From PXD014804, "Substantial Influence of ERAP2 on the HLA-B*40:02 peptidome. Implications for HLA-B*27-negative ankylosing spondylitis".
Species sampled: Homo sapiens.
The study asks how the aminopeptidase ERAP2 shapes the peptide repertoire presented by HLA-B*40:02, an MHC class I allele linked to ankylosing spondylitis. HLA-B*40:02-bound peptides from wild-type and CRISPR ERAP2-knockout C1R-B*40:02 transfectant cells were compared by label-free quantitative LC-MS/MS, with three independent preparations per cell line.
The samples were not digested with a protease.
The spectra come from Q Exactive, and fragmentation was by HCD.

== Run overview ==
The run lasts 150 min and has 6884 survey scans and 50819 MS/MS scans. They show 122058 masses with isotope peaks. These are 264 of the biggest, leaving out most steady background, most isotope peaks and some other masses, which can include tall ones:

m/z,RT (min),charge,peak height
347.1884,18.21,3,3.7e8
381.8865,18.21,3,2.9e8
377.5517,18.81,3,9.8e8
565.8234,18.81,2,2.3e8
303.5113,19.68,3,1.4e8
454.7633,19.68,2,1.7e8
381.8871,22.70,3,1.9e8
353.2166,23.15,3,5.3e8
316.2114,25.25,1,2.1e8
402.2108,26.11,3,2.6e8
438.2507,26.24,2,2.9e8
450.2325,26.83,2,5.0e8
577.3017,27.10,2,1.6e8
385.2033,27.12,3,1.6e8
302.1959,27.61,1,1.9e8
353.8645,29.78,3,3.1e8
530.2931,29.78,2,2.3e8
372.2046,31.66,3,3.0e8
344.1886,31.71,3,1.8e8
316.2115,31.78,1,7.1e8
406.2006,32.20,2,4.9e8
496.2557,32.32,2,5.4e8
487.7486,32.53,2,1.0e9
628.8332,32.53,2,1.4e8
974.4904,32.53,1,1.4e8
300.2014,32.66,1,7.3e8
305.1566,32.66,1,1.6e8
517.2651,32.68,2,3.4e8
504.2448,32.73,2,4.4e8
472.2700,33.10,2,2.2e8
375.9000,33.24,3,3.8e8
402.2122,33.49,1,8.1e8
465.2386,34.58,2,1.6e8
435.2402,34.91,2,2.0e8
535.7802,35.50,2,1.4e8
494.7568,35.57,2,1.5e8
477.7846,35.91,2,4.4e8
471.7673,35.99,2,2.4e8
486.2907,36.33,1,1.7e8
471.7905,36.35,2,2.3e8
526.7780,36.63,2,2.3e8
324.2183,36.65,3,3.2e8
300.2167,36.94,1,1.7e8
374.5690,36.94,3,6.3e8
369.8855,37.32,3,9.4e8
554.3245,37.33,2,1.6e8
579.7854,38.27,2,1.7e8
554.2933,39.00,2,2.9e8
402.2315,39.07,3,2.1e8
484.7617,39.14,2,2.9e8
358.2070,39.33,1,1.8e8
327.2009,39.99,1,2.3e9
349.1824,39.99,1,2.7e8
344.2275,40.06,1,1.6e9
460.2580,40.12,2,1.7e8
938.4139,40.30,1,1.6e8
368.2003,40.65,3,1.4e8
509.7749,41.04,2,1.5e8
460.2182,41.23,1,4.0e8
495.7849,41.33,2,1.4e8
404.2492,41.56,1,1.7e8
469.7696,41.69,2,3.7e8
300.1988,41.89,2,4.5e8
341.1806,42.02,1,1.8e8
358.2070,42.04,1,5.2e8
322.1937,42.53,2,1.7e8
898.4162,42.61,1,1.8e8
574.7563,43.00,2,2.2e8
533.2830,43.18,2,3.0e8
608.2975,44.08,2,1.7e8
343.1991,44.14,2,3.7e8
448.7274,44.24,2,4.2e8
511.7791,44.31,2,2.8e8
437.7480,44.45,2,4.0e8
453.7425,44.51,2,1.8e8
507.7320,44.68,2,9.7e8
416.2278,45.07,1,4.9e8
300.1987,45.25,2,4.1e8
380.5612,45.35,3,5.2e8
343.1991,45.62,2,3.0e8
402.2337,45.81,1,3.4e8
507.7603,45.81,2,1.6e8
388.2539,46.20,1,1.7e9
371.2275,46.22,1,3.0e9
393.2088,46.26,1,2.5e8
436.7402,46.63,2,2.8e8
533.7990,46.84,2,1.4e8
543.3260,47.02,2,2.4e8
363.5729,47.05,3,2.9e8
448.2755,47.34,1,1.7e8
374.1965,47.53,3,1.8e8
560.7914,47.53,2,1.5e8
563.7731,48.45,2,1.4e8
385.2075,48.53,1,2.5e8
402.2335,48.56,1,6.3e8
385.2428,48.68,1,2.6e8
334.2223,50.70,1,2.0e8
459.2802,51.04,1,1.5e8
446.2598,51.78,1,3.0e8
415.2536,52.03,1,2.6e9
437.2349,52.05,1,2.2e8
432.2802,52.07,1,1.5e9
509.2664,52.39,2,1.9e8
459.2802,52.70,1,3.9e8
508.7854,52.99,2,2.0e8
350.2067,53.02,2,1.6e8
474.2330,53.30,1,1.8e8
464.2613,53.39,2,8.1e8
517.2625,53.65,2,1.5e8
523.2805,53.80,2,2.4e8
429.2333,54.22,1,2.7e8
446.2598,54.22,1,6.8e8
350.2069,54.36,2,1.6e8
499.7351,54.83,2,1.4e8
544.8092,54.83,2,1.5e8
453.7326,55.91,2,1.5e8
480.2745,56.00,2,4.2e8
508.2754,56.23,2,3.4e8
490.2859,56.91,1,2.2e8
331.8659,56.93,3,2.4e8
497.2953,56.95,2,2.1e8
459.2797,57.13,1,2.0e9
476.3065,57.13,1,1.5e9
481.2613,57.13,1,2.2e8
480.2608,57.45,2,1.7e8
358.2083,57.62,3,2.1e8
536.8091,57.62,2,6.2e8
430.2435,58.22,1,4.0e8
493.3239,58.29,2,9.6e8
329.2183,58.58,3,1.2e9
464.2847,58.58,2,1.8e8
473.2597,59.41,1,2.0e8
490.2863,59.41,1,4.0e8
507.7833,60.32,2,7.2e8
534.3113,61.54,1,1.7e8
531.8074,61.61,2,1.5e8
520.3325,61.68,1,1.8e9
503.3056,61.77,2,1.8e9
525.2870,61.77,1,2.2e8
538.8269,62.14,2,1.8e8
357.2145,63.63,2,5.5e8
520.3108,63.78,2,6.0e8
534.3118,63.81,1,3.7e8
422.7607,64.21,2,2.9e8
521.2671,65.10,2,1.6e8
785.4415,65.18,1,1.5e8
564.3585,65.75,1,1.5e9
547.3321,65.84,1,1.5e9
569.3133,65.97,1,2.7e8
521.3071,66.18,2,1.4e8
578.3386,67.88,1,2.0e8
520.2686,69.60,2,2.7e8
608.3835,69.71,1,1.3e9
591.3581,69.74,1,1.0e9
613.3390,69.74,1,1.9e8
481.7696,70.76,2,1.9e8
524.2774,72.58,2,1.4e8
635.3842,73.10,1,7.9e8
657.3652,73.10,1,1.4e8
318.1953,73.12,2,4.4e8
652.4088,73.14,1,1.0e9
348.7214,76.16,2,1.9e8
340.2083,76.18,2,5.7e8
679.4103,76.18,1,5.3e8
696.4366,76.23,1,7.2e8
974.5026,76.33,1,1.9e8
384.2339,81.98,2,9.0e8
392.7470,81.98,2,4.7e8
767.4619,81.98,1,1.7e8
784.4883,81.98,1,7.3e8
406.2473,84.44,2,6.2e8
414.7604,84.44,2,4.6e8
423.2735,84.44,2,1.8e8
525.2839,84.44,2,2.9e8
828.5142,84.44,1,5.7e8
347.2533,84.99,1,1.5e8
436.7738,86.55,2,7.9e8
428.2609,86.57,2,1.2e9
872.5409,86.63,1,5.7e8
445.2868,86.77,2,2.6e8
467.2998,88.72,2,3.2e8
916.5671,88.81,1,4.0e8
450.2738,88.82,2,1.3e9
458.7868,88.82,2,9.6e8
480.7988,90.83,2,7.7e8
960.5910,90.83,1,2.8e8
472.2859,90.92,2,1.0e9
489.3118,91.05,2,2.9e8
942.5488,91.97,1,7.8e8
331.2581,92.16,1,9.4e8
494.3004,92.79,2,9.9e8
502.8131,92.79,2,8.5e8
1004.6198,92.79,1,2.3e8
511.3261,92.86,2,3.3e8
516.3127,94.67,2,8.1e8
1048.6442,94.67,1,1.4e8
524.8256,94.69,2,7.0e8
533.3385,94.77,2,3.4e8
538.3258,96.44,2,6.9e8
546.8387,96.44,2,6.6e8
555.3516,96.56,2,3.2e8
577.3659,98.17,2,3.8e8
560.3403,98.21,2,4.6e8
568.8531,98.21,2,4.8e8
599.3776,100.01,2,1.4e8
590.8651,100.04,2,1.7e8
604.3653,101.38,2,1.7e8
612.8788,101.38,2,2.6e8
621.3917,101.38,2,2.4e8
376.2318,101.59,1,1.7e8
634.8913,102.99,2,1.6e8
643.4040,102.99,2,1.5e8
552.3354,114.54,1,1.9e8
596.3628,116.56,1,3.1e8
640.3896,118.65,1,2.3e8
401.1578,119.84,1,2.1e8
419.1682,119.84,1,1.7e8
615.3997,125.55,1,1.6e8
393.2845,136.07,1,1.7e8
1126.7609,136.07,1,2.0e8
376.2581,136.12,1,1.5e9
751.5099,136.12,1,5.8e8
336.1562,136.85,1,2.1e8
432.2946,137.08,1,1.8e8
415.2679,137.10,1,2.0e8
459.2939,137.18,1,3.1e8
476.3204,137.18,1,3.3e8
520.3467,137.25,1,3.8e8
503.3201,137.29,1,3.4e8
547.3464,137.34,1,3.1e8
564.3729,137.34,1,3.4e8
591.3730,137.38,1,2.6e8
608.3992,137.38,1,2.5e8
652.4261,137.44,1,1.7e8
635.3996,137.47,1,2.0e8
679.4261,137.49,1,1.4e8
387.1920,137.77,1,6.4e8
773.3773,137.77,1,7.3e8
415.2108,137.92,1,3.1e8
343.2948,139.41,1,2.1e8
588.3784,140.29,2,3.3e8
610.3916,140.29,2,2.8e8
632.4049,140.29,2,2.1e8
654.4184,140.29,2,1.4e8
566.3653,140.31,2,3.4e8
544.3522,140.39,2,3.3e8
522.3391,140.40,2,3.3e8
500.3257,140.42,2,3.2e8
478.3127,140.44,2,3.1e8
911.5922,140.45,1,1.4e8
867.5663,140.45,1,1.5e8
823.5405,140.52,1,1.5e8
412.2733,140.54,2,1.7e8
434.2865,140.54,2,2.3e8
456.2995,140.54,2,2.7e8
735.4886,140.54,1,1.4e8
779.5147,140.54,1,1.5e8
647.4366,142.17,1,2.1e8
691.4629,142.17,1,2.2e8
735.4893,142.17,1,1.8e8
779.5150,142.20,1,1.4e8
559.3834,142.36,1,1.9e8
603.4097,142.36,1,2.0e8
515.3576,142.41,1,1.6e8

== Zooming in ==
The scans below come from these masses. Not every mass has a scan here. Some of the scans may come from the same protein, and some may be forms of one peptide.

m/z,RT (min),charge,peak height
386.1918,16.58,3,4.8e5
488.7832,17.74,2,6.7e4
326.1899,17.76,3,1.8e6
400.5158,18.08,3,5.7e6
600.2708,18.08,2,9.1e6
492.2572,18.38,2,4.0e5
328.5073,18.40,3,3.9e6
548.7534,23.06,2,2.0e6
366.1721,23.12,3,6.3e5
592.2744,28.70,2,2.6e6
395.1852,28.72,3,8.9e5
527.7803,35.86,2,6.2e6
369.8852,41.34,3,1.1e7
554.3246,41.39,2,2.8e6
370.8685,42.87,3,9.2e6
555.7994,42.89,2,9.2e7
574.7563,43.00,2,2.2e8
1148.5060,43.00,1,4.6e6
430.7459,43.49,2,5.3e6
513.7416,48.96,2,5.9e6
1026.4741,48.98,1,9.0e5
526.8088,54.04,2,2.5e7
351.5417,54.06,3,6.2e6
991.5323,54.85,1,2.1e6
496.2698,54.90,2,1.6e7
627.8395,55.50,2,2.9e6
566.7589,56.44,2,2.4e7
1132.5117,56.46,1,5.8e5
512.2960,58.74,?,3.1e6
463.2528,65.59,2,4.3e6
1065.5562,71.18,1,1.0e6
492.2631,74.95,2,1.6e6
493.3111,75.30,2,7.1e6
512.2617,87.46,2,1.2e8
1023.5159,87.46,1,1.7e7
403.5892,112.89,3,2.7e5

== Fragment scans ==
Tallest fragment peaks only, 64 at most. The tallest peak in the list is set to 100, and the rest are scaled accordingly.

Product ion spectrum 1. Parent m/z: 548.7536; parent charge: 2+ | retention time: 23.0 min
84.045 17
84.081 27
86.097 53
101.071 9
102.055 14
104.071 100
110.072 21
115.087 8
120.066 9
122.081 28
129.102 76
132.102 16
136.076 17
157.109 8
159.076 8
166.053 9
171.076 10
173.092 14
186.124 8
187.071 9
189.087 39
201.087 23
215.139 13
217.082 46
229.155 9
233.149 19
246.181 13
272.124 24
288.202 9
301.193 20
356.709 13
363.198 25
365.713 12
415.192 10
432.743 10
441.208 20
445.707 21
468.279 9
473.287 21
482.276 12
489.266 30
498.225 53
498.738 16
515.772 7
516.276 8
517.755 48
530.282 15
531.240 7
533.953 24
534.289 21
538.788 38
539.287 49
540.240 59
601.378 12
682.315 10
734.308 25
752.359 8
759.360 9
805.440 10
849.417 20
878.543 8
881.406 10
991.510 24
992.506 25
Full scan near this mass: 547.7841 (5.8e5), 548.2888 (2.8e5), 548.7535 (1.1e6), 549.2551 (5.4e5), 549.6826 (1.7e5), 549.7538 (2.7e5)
Matched peaks: 120.066 is y1, 363.198 is y3, 682.315 is y6, 415.192 is b3, 734.308 is b6, 445.707 is b7^2, 102.055 is y1-H2O, 189.087 is y2-H2O, 540.240 is p-NH3^2, 84.045 is Imm-E-H2O
Best hit: REEGFDRST
ID confidence: 0.98

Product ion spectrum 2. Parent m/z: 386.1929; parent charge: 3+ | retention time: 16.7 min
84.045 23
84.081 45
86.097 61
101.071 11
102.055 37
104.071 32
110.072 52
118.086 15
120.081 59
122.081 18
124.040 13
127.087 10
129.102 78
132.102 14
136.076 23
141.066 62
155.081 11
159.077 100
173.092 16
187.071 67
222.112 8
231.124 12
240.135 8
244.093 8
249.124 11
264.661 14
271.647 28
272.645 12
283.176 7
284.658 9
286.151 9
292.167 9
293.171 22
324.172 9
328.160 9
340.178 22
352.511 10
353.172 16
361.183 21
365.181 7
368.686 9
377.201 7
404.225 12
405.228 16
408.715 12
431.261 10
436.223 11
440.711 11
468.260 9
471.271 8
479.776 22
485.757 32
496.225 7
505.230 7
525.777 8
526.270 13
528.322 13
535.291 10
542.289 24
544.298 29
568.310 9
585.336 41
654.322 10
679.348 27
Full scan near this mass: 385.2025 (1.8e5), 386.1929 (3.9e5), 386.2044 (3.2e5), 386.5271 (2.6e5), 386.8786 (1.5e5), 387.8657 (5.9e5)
Matched peaks: 118.086 is y1, 405.228 is y3, 542.289 is y4, 271.647 is y4^2, 679.348 is y5, 340.178 is y5^2, 404.225 is y6^2, 485.757 is y7^2, 324.172 is y7^3, 187.071 is b2, 159.077 is a2, 84.045 is Imm-E-H2O, 84.081 is Imm-K-NH3, 102.055 is Imm-E, 110.072 is Imm-H, 136.076 is Imm-Y
Best hit: GEYKHHMRV
ID confidence: 0.99

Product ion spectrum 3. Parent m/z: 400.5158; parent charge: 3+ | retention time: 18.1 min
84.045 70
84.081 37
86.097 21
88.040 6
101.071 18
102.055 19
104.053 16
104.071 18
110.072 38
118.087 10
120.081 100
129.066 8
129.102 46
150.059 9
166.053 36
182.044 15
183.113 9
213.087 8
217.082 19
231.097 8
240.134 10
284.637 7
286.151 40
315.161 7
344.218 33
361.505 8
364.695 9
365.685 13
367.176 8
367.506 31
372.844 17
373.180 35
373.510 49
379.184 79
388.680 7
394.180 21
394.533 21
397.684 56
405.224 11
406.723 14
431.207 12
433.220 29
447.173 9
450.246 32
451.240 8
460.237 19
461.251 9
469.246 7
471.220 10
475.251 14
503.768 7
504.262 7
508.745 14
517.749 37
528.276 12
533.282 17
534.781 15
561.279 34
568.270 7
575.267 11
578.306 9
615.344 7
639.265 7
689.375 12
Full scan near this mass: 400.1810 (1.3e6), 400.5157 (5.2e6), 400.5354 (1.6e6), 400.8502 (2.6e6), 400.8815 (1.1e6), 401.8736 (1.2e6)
Matched peaks: 166.053 is y1, 639.265 is y5, 286.151 is b2, 433.220 is b3, 561.279 is b4, 689.375 is b5, 460.237 is b7^2, 517.749 is b8^2, 217.082 is y2-CH4SO, 447.173 is y4-CH4SO, 575.267 is y5-CH4SO, 508.745 is b8-H2O^2, 405.224 is a3, 533.282 is a4, 379.184 is p-CH4SO^3, 84.045 is Imm-E-H2O, 84.081 is Imm-K-NH3, 88.040 is Imm-D, 101.071 is Imm-Q, 102.055 is Imm-E, 104.053 is Imm-M, 120.081 is Imm-F
Best hit: REFQKTEDM[+15.9949]
ID confidence: 0.99

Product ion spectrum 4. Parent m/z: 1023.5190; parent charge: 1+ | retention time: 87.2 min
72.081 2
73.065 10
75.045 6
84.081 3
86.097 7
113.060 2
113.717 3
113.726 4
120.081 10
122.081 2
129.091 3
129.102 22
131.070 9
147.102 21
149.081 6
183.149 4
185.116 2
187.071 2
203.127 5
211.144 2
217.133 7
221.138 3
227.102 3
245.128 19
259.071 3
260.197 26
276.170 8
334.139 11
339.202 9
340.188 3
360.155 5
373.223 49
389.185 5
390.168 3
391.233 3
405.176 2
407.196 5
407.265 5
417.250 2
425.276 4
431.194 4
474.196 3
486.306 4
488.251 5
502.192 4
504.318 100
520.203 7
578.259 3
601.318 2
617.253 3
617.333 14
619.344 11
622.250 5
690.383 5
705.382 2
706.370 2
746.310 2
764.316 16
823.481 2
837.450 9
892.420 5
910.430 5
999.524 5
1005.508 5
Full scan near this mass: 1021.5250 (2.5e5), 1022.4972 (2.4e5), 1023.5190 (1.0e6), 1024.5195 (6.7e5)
Matched peaks: 260.197 is y2, 407.265 is y3, 504.318 is y4, 619.344 is y5, 690.383 is y6, 837.450 is y7, 187.071 is b2, 334.139 is b3, 405.176 is b4, 520.203 is b5, 617.253 is b6, 892.420 is b8, 486.306 is y4-H2O, 502.192 is b5-H2O, 746.310 is b7-H2O, 1005.508 is p-H2O, 217.133 is int(PF-CO), 245.128 is int(PF), 276.170 is int(FK), 360.155 is int(DPF), 373.223 is int(PFK), 431.194 is int(FADP), 488.251 is int(DPFK), 84.081 is Imm-K-NH3, 86.097 is Imm-L/I, 120.081 is Imm-F
Best hit: GEFADPFKL
ID confidence: 0.99

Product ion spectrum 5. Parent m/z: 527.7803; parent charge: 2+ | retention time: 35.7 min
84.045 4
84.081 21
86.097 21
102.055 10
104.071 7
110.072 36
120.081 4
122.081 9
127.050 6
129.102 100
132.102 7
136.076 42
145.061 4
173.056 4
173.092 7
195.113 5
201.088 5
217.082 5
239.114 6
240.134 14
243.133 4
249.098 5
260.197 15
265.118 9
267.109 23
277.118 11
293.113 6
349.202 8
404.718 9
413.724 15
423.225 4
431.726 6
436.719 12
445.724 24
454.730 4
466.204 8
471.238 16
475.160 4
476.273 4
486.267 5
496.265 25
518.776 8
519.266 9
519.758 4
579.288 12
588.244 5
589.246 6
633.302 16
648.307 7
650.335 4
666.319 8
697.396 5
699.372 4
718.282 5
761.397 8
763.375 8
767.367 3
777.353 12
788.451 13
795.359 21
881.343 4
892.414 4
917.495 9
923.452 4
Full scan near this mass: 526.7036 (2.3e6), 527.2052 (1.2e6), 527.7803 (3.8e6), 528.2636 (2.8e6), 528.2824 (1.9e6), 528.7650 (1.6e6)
Matched peaks: 132.102 is y1, 260.197 is y2, 476.273 is y4, 788.451 is y7, 917.495 is y8, 267.109 is b2, 466.204 is b4, 579.288 is b5, 666.319 is b6, 795.359 is b7, 923.452 is b8, 249.098 is b2-H2O, 648.307 is b6-H2O, 777.353 is b7-H2O, 239.114 is a2, 767.367 is a7, 518.776 is p-H2O^2, 519.266 is p-NH3^2, 84.045 is Imm-E-H2O, 84.081 is Imm-K-NH3, 86.097 is Imm-L/I, 102.055 is Imm-E, 110.072 is Imm-H
Best hit: HEAQLSEKI
ID confidence: 0.99

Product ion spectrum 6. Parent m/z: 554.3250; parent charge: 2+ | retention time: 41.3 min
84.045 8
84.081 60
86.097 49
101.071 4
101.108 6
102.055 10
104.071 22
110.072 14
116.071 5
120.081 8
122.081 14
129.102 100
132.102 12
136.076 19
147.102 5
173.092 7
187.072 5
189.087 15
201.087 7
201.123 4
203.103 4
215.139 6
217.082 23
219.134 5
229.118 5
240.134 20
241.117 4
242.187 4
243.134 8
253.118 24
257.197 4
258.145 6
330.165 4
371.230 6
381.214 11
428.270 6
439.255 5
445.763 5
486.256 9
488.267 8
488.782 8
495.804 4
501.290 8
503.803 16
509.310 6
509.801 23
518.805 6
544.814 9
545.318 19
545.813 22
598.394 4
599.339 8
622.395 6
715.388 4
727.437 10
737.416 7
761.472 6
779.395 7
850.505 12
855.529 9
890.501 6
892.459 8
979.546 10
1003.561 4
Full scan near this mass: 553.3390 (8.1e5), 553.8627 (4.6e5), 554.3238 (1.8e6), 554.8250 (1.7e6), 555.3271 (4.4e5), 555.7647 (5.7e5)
Matched peaks: 253.118 is y2, 381.214 is y3, 509.310 is y4, 622.395 is y5, 737.416 is y6, 850.505 is y7, 979.546 is y8, 258.145 is b2, 371.230 is b3, 486.256 is b4, 599.339 is b5, 727.437 is b6, 855.529 is b7, 428.270 is b7^2, 509.801 is b8^2, 240.134 is b2-H2O, 241.117 is b2-NH3, 501.290 is b8-NH3^2, 101.108 is a1, 545.318 is p-H2O^2, 545.813 is p-NH3^2, 84.045 is Imm-E-H2O, 84.081 is Imm-K-NH3, 86.097 is Imm-L/I, 102.055 is Imm-E, 136.076 is Imm-Y
Best hit: KEIDIKKYA
ID confidence: 0.99

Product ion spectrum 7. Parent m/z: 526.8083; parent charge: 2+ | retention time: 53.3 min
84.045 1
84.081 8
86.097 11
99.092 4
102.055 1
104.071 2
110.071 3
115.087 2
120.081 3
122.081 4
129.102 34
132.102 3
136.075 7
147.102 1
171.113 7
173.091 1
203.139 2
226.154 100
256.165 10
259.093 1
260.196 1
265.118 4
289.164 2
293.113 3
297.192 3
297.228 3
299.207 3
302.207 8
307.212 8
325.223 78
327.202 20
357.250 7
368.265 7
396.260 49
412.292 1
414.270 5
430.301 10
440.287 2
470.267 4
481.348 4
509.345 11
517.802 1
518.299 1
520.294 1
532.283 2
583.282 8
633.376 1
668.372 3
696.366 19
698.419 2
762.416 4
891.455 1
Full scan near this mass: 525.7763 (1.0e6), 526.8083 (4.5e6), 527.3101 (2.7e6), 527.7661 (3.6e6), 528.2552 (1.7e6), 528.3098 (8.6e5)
Matched peaks: 132.102 is y1, 260.196 is y2, 357.250 is y3, 583.282 is b5, 696.366 is b6, 668.372 is a6, 517.802 is p-H2O^2, 518.299 is p-NH3^2, 84.045 is Imm-E-H2O, 84.081 is Imm-K-NH3, 86.097 is Imm-L/I, 102.055 is Imm-E
Best hit: REPAELPKL
ID confidence: 0.90

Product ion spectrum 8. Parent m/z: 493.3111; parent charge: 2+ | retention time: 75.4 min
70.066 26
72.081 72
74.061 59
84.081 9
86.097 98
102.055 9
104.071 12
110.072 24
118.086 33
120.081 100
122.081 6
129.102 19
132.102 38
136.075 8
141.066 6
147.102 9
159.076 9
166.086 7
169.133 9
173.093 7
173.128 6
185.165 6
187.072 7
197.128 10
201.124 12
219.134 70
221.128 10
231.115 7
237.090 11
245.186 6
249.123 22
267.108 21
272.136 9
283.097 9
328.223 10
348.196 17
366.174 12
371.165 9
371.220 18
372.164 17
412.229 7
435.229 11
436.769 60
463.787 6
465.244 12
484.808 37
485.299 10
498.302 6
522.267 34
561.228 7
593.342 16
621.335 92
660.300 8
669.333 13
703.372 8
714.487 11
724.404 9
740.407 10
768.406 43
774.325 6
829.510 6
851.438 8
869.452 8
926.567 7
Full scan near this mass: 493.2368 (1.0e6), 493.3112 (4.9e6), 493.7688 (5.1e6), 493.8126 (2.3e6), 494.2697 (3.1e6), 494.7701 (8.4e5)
Matched peaks: 132.102 is y1, 245.186 is y2, 714.487 is y6, 829.510 is y7, 272.136 is b2, 498.302 is b4, 371.220 is b6^2, 724.404 is b6-NH3, 86.097 is Imm-L/I
Best hit: RDLISRLL
ID confidence: 0.70
Probable co-eluting peptide: HEVVGVFTV/2 at m/z 493.77, with 118.086 is y1, 219.134 is y2, 267.108 is b2, 366.174 is b3, 465.244 is b4, 522.267 is b5, 621.335 is b6, 768.406 is b7, 869.452 is b8

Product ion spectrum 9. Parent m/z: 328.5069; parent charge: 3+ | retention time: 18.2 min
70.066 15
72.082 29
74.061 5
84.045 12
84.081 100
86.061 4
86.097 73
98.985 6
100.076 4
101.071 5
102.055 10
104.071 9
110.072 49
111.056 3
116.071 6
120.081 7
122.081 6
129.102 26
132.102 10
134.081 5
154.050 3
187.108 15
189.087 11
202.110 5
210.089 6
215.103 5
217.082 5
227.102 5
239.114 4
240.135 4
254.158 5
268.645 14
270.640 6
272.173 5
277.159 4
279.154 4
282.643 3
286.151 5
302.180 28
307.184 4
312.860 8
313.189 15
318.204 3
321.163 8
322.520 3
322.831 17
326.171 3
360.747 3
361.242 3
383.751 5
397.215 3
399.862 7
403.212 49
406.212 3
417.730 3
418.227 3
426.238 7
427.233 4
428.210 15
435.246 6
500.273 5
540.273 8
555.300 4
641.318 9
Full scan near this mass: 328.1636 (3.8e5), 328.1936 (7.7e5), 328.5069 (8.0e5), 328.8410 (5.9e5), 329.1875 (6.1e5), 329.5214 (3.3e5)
Matched peaks: 403.212 is y3, 202.110 is y3^2, 540.273 is y4, 270.640 is y4^2, 641.318 is y5, 321.163 is y5^2, 428.210 is y7^2, 417.730 is b7^2, 227.102 is b2-NH3, 326.171 is b3-NH3, 426.238 is b4-H2O, 282.643 is b5-NH3^2, 322.831 is p-NH3^3, 70.066 is Imm-P, 72.082 is Imm-V, 74.061 is Imm-T, 84.081 is Imm-K-NH3, 110.072 is Imm-H
Best hit: KDVTHPRM
ID confidence: 0.99

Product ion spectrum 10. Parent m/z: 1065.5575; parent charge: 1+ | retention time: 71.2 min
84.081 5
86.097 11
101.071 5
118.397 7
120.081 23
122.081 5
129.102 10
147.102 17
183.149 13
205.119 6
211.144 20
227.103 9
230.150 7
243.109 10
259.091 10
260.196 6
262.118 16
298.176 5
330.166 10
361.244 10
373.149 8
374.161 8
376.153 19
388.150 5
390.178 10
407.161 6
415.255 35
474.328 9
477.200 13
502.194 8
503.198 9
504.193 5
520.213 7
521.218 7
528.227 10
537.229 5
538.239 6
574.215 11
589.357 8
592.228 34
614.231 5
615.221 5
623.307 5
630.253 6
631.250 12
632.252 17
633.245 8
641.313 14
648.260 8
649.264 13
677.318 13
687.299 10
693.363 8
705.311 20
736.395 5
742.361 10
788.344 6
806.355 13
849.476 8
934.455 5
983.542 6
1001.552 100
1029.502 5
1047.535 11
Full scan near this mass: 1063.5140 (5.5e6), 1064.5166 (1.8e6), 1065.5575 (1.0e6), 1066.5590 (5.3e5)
Matched peaks: 260.196 is y2, 361.244 is y3, 474.328 is y4, 589.357 is y5, 736.395 is y6, 849.476 is y7, 330.166 is b3, 477.200 is b4, 592.228 is b5, 705.311 is b6, 806.355 is b7, 934.455 is b8, 528.227 is b5-CH4SO, 574.215 is b5-H2O, 641.313 is b6-CH4SO, 687.299 is b6-H2O, 742.361 is b7-CH4SO, 788.344 is b7-H2O, 677.318 is a6, 1001.552 is p-CH4SO, 1047.535 is p-H2O, 376.153 is int(LM[+15.9949]D), 84.081 is Imm-K-NH3, 86.097 is Imm-L/I
Best hit: SELM[+15.9949]DITKL
ID confidence: 0.90

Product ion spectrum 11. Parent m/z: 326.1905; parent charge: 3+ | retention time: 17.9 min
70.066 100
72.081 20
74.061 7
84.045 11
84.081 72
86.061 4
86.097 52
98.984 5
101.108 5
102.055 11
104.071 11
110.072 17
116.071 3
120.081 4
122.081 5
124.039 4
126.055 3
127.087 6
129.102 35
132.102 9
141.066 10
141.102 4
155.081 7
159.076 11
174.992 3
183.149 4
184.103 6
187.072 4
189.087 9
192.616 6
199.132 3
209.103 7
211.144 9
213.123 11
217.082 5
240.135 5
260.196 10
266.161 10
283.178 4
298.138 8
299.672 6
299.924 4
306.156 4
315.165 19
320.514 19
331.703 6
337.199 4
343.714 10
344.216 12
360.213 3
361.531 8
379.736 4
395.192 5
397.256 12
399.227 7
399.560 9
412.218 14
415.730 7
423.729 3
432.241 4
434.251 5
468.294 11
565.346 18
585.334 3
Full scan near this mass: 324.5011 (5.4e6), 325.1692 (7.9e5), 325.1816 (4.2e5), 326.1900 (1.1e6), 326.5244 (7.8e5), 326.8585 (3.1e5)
Matched peaks: 132.102 is y1, 260.196 is y2, 397.256 is y3, 199.132 is y3^2, 468.294 is y4, 565.346 is y5, 283.178 is y5^2, 331.703 is y6^2, 360.213 is y7^2, 315.165 is b3, 412.218 is b4, 415.730 is y8-H2O^2, 240.135 is b2-H2O, 298.138 is b3-NH3, 395.192 is b4-NH3, 101.108 is a1, 320.514 is p-NH3^3, 127.087 is int(GP-CO), 155.081 is int(GP), 159.076 is int(EG-CO), 187.072 is int(EG), 209.103 is int(AH), 266.161 is int(HK), 306.156 is int(PAH), 337.199 is int(AHK), 434.251 is int(PAHK), 70.066 is Imm-P, 84.045 is Imm-E-H2O, 84.081 is Imm-K-NH3, 86.097 is Imm-L/I, 102.055 is Imm-E, 110.072 is Imm-H
Best hit: KEGPPAHKL
ID confidence: 0.99

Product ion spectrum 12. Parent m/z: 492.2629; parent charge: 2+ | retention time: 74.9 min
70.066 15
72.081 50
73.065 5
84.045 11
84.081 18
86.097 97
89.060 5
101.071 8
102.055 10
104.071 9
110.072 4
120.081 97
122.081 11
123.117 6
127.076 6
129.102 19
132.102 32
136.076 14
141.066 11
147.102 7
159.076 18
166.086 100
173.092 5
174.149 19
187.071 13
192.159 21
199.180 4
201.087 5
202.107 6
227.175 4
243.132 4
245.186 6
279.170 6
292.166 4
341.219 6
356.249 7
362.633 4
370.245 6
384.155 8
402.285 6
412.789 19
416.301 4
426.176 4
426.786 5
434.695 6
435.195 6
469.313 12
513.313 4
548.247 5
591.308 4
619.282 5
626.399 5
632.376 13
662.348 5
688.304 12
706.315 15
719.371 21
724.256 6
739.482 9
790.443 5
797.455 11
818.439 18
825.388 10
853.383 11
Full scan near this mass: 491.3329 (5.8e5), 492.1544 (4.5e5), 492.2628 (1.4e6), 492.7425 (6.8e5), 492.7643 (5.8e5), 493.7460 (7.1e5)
Matched peaks: 166.086 is y1, 797.455 is y7, 187.071 is b2, 591.308 is b5, 662.348 is b6, 719.371 is b7, 818.439 is b8, 159.076 is a2, 790.443 is a8, 292.166 is int(YK), 341.219 is int(LAGV), 370.245 is int(KLAG), 72.081 is Imm-V, 84.045 is Imm-E-H2O, 84.081 is Imm-K-NH3, 86.097 is Imm-L/I, 102.055 is Imm-E, 120.081 is Imm-F, 136.076 is Imm-Y
Best hit: GEYKLAGVF
ID confidence: 0.98

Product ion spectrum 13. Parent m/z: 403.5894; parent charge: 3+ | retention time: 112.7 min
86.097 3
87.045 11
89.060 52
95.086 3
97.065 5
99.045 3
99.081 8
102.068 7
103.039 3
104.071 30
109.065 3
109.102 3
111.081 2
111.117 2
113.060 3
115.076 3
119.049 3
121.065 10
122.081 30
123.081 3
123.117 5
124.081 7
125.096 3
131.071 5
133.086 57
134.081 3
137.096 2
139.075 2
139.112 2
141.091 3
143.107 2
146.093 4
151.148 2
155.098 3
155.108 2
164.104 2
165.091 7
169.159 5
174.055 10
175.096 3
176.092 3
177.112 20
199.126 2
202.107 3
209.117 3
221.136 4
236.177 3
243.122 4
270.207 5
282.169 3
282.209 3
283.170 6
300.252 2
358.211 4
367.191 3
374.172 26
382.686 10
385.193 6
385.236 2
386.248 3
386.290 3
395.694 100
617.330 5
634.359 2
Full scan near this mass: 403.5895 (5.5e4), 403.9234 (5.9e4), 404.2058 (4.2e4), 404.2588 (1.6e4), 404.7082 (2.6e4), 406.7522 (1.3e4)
Matched peaks: no ion series assigned
Best hit: unknown

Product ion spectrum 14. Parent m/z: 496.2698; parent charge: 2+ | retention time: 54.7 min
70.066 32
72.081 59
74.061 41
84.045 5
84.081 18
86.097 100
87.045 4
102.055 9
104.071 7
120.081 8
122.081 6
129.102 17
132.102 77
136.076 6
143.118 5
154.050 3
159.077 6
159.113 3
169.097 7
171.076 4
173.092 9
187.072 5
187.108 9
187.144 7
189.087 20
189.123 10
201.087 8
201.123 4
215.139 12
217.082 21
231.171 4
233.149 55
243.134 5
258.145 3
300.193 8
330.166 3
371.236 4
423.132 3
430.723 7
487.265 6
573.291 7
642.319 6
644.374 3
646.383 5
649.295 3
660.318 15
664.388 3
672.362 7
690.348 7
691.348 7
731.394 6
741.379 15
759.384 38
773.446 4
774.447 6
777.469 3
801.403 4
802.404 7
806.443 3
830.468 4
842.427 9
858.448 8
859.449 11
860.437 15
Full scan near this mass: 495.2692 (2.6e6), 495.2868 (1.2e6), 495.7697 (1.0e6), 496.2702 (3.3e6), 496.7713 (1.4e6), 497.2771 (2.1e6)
Matched peaks: 132.102 is y1, 233.149 is y2, 258.145 is b2, 371.236 is b3, 573.291 is b5, 660.318 is b6, 759.384 is b7, 860.437 is b8, 430.723 is b8^2, 215.139 is y2-H2O, 642.319 is b6-H2O, 741.379 is b7-H2O, 842.427 is b8-H2O, 731.394 is a7, 487.265 is p-H2O^2, 159.113 is int(SV-CO), 169.097 is int(SV-H2O), 187.108 is int(SV), 201.123 is int(LS), 243.134 is int(EL), 330.166 is int(ELS), 72.081 is Imm-V, 74.061 is Imm-T, 84.045 is Imm-E-H2O, 84.081 is Imm-K-NH3, 86.097 is Imm-L/I, 102.055 is Imm-E
Best hit: KELSDSVTL
ID confidence: 0.99

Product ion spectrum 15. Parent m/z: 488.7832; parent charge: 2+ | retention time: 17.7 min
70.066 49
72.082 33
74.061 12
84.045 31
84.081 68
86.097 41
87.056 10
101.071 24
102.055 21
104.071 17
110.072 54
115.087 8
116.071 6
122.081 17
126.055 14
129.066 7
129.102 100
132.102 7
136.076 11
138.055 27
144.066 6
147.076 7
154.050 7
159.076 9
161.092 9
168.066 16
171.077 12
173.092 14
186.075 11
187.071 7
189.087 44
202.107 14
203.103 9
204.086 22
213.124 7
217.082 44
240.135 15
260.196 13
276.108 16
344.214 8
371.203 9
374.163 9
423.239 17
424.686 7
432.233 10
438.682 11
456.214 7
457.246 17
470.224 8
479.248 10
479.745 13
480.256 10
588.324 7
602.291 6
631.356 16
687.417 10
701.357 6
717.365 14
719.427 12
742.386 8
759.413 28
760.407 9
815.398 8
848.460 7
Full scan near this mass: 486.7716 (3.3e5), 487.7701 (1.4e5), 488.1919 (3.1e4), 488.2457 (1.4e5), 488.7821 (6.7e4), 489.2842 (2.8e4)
Matched peaks: 132.102 is y1, 260.196 is y2, 719.427 is y6, 848.460 is y7, 717.365 is b6, 423.239 is b7^2, 631.356 is y5-NH3, 240.135 is b2-H2O, 74.061 is Imm-T, 84.045 is Imm-E-H2O, 84.081 is Imm-K-NH3, 86.097 is Imm-L/I, 102.055 is Imm-E
Best hit: KEAMTRKI
ID confidence: 0.60

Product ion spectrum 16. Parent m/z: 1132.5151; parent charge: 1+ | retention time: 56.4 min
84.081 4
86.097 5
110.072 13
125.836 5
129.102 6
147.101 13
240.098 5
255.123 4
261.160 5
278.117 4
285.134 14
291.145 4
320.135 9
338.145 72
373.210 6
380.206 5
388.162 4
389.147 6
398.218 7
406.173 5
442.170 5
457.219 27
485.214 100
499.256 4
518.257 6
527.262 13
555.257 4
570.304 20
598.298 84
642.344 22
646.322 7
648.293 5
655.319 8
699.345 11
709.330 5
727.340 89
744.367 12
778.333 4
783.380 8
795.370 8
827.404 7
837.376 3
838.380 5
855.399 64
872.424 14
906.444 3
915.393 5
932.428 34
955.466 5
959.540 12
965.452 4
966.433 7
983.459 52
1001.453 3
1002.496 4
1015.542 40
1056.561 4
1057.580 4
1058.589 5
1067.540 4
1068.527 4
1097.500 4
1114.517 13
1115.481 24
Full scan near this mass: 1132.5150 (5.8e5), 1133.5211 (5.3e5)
Matched peaks: 278.117 is y2, 406.173 is y3, 795.370 is y6, 932.428 is y7, 338.145 is b3, 485.214 is b4, 598.298 is b5, 727.340 is b6, 855.399 is b7, 983.459 is b8, 388.162 is y3-H2O, 709.330 is b6-H2O, 838.380 is b7-NH3, 965.452 is b8-H2O, 966.433 is b8-NH3, 457.219 is a4, 570.304 is a5, 699.345 is a6, 827.404 is a7, 955.466 is a8, 1115.481 is p-NH3, 261.160 is int(FL), 285.134 is int(HF), 398.218 is int(HFL), 518.257 is int(FLEQ), 527.262 is int(EHFL), 86.097 is Imm-L/I, 110.072 is Imm-H
Best hit: AEHFLEQQM
ID confidence: 0.99

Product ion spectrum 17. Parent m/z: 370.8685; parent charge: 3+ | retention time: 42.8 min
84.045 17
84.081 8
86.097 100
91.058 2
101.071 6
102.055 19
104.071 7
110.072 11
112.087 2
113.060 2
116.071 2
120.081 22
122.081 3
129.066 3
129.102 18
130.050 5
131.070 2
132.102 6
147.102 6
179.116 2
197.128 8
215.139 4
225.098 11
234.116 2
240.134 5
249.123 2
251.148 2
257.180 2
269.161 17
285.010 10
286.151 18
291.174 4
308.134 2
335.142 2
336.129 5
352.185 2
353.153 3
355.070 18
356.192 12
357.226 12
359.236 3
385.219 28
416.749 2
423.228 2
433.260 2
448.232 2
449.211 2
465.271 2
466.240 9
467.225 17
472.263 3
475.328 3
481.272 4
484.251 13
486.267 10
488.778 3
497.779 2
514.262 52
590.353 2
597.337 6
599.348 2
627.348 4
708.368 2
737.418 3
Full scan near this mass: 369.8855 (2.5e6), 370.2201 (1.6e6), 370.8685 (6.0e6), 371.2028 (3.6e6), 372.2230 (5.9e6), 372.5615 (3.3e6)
Matched peaks: 132.102 is y1, 269.161 is y2, 356.192 is y3, 484.251 is y4, 597.337 is y5, 286.151 is b2, 385.219 is b3, 514.262 is b4, 627.348 is b5, 466.240 is y4-H2O, 467.225 is y4-NH3, 234.116 is y4-NH3^2, 708.368 is y6-H2O, 249.123 is b4-NH3^2, 357.226 is a3, 486.267 is a4, 599.348 is a5, 225.098 is int(SH), 84.045 is Imm-E-H2O, 86.097 is Imm-L/I, 101.071 is Imm-Q, 102.055 is Imm-E, 110.072 is Imm-H, 112.087 is Imm-R-NH3
Best hit: REVEIQSHL
ID confidence: 0.99

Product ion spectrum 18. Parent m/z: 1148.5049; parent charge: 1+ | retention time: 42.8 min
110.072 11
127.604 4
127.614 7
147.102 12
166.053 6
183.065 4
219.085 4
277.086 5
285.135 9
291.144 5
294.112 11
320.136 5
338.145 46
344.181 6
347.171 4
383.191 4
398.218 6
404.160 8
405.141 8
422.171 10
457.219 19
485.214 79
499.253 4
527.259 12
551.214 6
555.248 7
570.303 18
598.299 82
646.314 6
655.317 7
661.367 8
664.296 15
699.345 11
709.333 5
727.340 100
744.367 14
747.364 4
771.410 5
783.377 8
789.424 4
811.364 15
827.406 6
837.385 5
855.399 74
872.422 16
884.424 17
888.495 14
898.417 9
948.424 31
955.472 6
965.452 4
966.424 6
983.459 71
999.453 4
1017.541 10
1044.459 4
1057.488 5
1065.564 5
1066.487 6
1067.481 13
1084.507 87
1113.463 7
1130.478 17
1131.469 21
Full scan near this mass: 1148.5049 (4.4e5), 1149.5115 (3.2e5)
Compared with scan 16, this peptide measures about 15.99 Da heavier. The peaks in common include that scan's b3, b4, b5, b6, b7 and b8. Moved by the same mass: that scan's y2 to 294.112, y3 to 422.171, y6 to 811.364, y7 to 948.424.
Matched peaks: 166.053 is y1, 294.112 is y2, 422.171 is y3, 551.214 is y4, 664.296 is y5, 811.364 is y6, 948.424 is y7, 338.145 is b3, 485.214 is b4, 598.299 is b5, 727.340 is b6, 855.399 is b7, 983.459 is b8, 404.160 is y3-H2O, 747.364 is y6-CH4SO, 884.424 is y7-CH4SO, 709.333 is b6-H2O, 837.385 is b7-H2O, 965.452 is b8-H2O, 966.424 is b8-NH3, 457.219 is a4, 570.303 is a5, 699.345 is a6, 827.406 is a7, 1084.507 is p-CH4SO, 1131.469 is p-NH3, 285.135 is int(HF), 398.218 is int(HFL), 499.253 is int(LEQQ), 527.259 is int(EHFL), 110.072 is Imm-H
Best hit: AEHFLEQQM[+15.9949]
ID confidence: 0.99

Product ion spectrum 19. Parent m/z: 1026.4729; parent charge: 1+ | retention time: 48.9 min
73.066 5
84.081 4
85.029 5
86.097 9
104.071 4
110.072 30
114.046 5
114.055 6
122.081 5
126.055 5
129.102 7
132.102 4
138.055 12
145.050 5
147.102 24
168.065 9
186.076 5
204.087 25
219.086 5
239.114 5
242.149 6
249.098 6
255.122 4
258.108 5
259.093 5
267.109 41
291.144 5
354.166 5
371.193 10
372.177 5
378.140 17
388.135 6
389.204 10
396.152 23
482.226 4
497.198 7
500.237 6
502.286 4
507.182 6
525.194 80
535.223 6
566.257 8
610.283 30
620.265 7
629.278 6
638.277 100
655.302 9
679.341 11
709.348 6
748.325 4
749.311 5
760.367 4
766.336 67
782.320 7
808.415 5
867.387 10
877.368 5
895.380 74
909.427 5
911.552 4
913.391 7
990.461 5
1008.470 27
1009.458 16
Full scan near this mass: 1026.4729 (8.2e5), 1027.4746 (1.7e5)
Matched peaks: 132.102 is y1, 389.204 is y3, 502.286 is y4, 760.367 is y6, 267.109 is b2, 396.152 is b3, 525.194 is b4, 638.277 is b5, 766.336 is b6, 895.380 is b7, 371.193 is y3-H2O, 507.182 is b4-H2O, 620.265 is b5-H2O, 748.325 is b6-H2O, 749.311 is b6-NH3, 877.368 is b7-H2O, 239.114 is a2, 497.198 is a4, 610.283 is a5, 867.387 is a7, 1008.470 is p-H2O, 242.149 is int(IQ), 258.108 is int(QE), 259.093 is int(EE), 354.166 is int(EEI-H2O), 372.177 is int(EEI), 388.135 is int(EEE), 500.237 is int(EEIQ), 86.097 is Imm-L/I, 110.072 is Imm-H
Best hit: HEEEIQEL
ID confidence: 0.99

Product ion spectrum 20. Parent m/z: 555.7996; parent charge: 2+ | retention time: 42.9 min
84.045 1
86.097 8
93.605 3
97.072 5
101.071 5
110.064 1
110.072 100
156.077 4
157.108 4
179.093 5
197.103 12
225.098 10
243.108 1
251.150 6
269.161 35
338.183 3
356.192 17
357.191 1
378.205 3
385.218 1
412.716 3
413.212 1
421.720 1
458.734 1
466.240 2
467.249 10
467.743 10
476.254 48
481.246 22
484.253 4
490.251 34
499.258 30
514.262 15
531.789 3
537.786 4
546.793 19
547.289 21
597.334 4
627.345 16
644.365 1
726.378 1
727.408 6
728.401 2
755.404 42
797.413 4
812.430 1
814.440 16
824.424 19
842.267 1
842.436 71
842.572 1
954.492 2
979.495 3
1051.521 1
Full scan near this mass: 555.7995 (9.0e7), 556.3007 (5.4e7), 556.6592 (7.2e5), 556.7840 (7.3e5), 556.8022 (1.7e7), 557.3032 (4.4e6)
Same neutral mass as scan 17, at another charge and at about the same time. The peaks in common include that scan's b3, b4, b5, y2, y3, y4 and y5.
Matched peaks: 269.161 is y2, 356.192 is y3, 484.253 is y4, 597.334 is y5, 726.378 is y6, 954.492 is y8, 385.218 is b3, 514.262 is b4, 627.345 is b5, 755.404 is b6, 378.205 is b6^2, 842.436 is b7, 421.720 is b7^2, 979.495 is b8, 490.251 is b8^2, 251.150 is y2-H2O, 338.183 is y3-H2O, 466.240 is y4-H2O, 824.424 is b7-H2O, 412.716 is b7-H2O^2, 413.212 is b7-NH3^2, 481.246 is b8-H2O^2, 727.408 is a6, 814.440 is a7, 546.793 is p-H2O^2, 547.289 is p-NH3^2, 197.103 is int(SH-CO), 225.098 is int(SH), 84.045 is Imm-E-H2O, 86.097 is Imm-L/I, 101.071 is Imm-Q, 110.072 is Imm-H
Best hit: REVEIQSHL
ID confidence: 0.99

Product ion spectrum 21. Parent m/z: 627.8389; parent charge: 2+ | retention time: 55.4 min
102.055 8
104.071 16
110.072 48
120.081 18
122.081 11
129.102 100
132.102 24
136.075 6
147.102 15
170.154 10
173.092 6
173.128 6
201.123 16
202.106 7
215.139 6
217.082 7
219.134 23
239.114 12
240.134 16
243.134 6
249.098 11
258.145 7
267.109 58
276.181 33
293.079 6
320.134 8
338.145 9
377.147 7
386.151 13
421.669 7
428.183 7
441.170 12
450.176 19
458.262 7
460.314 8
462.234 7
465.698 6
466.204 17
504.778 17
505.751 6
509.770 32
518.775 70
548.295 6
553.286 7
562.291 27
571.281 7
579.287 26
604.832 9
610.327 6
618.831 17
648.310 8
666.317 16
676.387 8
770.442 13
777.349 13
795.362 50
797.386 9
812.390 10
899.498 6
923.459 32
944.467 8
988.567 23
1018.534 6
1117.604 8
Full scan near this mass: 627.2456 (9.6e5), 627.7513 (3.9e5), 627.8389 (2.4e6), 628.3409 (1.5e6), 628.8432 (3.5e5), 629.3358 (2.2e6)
Compared with scan 5, the neutral mass is about 200.12 Da heavier. Recurring here: that scan's b2, b4, b5, b6, b7, b8 and y1. Moved by the same mass: scan 5's y2 to 460.314 (y4 here), y4 to 676.387 (y6 here), y7 to 988.567 (y9 here), y8 to 1117.604 (y10 here).
Matched peaks: 132.102 is y1, 219.134 is y2, 460.314 is y4, 676.387 is y6, 988.567 is y9, 1117.604 is y10, 267.109 is b2, 338.145 is b3, 466.204 is b4, 579.287 is b5, 666.317 is b6, 795.362 is b7, 923.459 is b8, 462.234 is b8^2, 518.775 is b9^2, 562.291 is b10^2, 201.123 is y2-H2O, 249.098 is b2-H2O, 320.134 is b3-H2O, 648.310 is b6-H2O, 777.349 is b7-H2O, 1018.534 is b9-H2O, 509.770 is b9-H2O^2, 553.286 is b10-H2O^2, 239.114 is a2, 618.831 is p-H2O^2, 217.082 is int(SE), 240.134 is int(EK-H2O), 258.145 is int(EK), 458.262 is int(LSEK), 102.055 is Imm-E, 110.072 is Imm-H
Best hit: HEAQLSEKISL
ID confidence: 0.99

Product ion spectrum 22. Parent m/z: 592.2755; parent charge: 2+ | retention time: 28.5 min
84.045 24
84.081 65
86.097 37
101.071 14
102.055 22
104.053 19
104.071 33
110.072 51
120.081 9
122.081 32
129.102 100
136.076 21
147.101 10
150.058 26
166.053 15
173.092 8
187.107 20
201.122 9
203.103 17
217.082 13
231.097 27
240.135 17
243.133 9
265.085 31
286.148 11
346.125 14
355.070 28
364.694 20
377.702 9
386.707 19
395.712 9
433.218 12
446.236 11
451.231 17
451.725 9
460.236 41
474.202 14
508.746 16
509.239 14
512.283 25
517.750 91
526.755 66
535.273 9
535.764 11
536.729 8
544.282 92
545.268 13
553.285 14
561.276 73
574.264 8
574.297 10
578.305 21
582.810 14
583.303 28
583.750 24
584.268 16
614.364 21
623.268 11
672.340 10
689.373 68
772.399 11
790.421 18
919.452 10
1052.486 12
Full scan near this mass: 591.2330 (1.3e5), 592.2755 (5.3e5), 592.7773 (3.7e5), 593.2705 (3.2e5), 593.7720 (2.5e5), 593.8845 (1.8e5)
Relative to scan 3, this peptide measures about 15.99 Da lighter. Recurring here: that scan's b2, b3, b4, b5, b7^2 and b8^2. Moved by the same mass: that scan's y1 to 150.058, y5 to 623.268.
Matched peaks: 150.058 is y1, 265.085 is y2, 623.268 is y5, 286.148 is b2, 433.218 is b3, 561.276 is b4, 689.373 is b5, 790.421 is b6, 395.712 is b6^2, 919.452 is b7, 460.236 is b7^2, 517.750 is b8^2, 672.340 is b5-NH3, 772.399 is b6-H2O, 386.707 is b6-H2O^2, 451.231 is b7-H2O^2, 451.725 is b7-NH3^2, 508.746 is b8-H2O^2, 509.239 is b8-NH3^2, 346.125 is int(TED), 84.045 is Imm-E-H2O, 84.081 is Imm-K-NH3, 101.071 is Imm-Q, 102.055 is Imm-E, 104.053 is Imm-M, 120.081 is Imm-F
Best hit: REFQKTEDM
ID confidence: 0.99

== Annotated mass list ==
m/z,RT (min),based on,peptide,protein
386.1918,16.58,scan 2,GEYKHHMRV,ZBTB44
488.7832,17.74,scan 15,KEAMTRKI (uncertain),-
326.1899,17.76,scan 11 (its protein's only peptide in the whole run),KEGPPAHKL,ERCC6L2 (rests on one peptide)
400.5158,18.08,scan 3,REFQKTEDM[+15.9949],LRCH3
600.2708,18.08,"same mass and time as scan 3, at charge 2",REFQKTEDM[+15.9949],LRCH3
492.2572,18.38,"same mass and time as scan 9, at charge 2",KDVTHPRM,CCT3
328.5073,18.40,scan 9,KDVTHPRM,CCT3
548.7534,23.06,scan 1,REEGFDRST,DDIT4
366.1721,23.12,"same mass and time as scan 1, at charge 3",REEGFDRST,DDIT4
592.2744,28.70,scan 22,REFQKTEDM,LRCH3
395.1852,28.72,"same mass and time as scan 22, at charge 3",REFQKTEDM,LRCH3
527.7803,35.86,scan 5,HEAQLSEKI,NUP155
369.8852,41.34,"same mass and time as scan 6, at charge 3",KEIDIKKYA,CCT3
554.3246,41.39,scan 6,KEIDIKKYA,CCT3
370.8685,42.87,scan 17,REVEIQSHL,AURKA
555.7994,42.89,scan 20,REVEIQSHL,AURKA
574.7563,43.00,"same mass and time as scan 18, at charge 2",AEHFLEQQM[+15.9949],CCT3
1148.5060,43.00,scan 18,AEHFLEQQM[+15.9949],CCT3
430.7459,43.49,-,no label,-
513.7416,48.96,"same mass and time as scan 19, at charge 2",HEEEIQEL,VIM
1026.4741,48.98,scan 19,HEEEIQEL,VIM
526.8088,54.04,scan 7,REPAELPKL,NAPSA
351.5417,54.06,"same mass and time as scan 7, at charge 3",REPAELPKL,NAPSA
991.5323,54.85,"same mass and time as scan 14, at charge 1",KELSDSVTL,NUP155
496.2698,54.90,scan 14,KELSDSVTL,NUP155
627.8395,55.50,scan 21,HEAQLSEKISL,NUP155
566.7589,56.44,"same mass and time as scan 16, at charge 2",AEHFLEQQM,CCT3
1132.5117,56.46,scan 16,AEHFLEQQM,CCT3
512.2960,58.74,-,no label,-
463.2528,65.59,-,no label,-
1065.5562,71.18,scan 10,SELM[+15.9949]DITKL,NUP155
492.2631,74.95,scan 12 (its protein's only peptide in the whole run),GEYKLAGVF,TEX30 (rests on one peptide)
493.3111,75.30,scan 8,RDLISRLL (uncertain),"AURKA (or a close relative), if the peptide is right"
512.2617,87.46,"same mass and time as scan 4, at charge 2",GEFADPFKL,NUP155
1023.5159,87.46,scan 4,GEFADPFKL,NUP155
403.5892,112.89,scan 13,no label,-

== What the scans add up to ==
- Scans 4, 5, 10, 14 and 21: 5 peptides of Nuclear pore complex protein Nup155 (NUP155, O75694). These scans cover residues 768-778, 1180-1188, 1190-1198 and 1227-1235 of its 1391 residues.
- Scans 6, 9, 16 and 18: 3 peptides of T-complex protein 1 subunit gamma (CCT3, P49368). These scans cover residues 109-117, 191-199 and 222-229 of its 545 residues.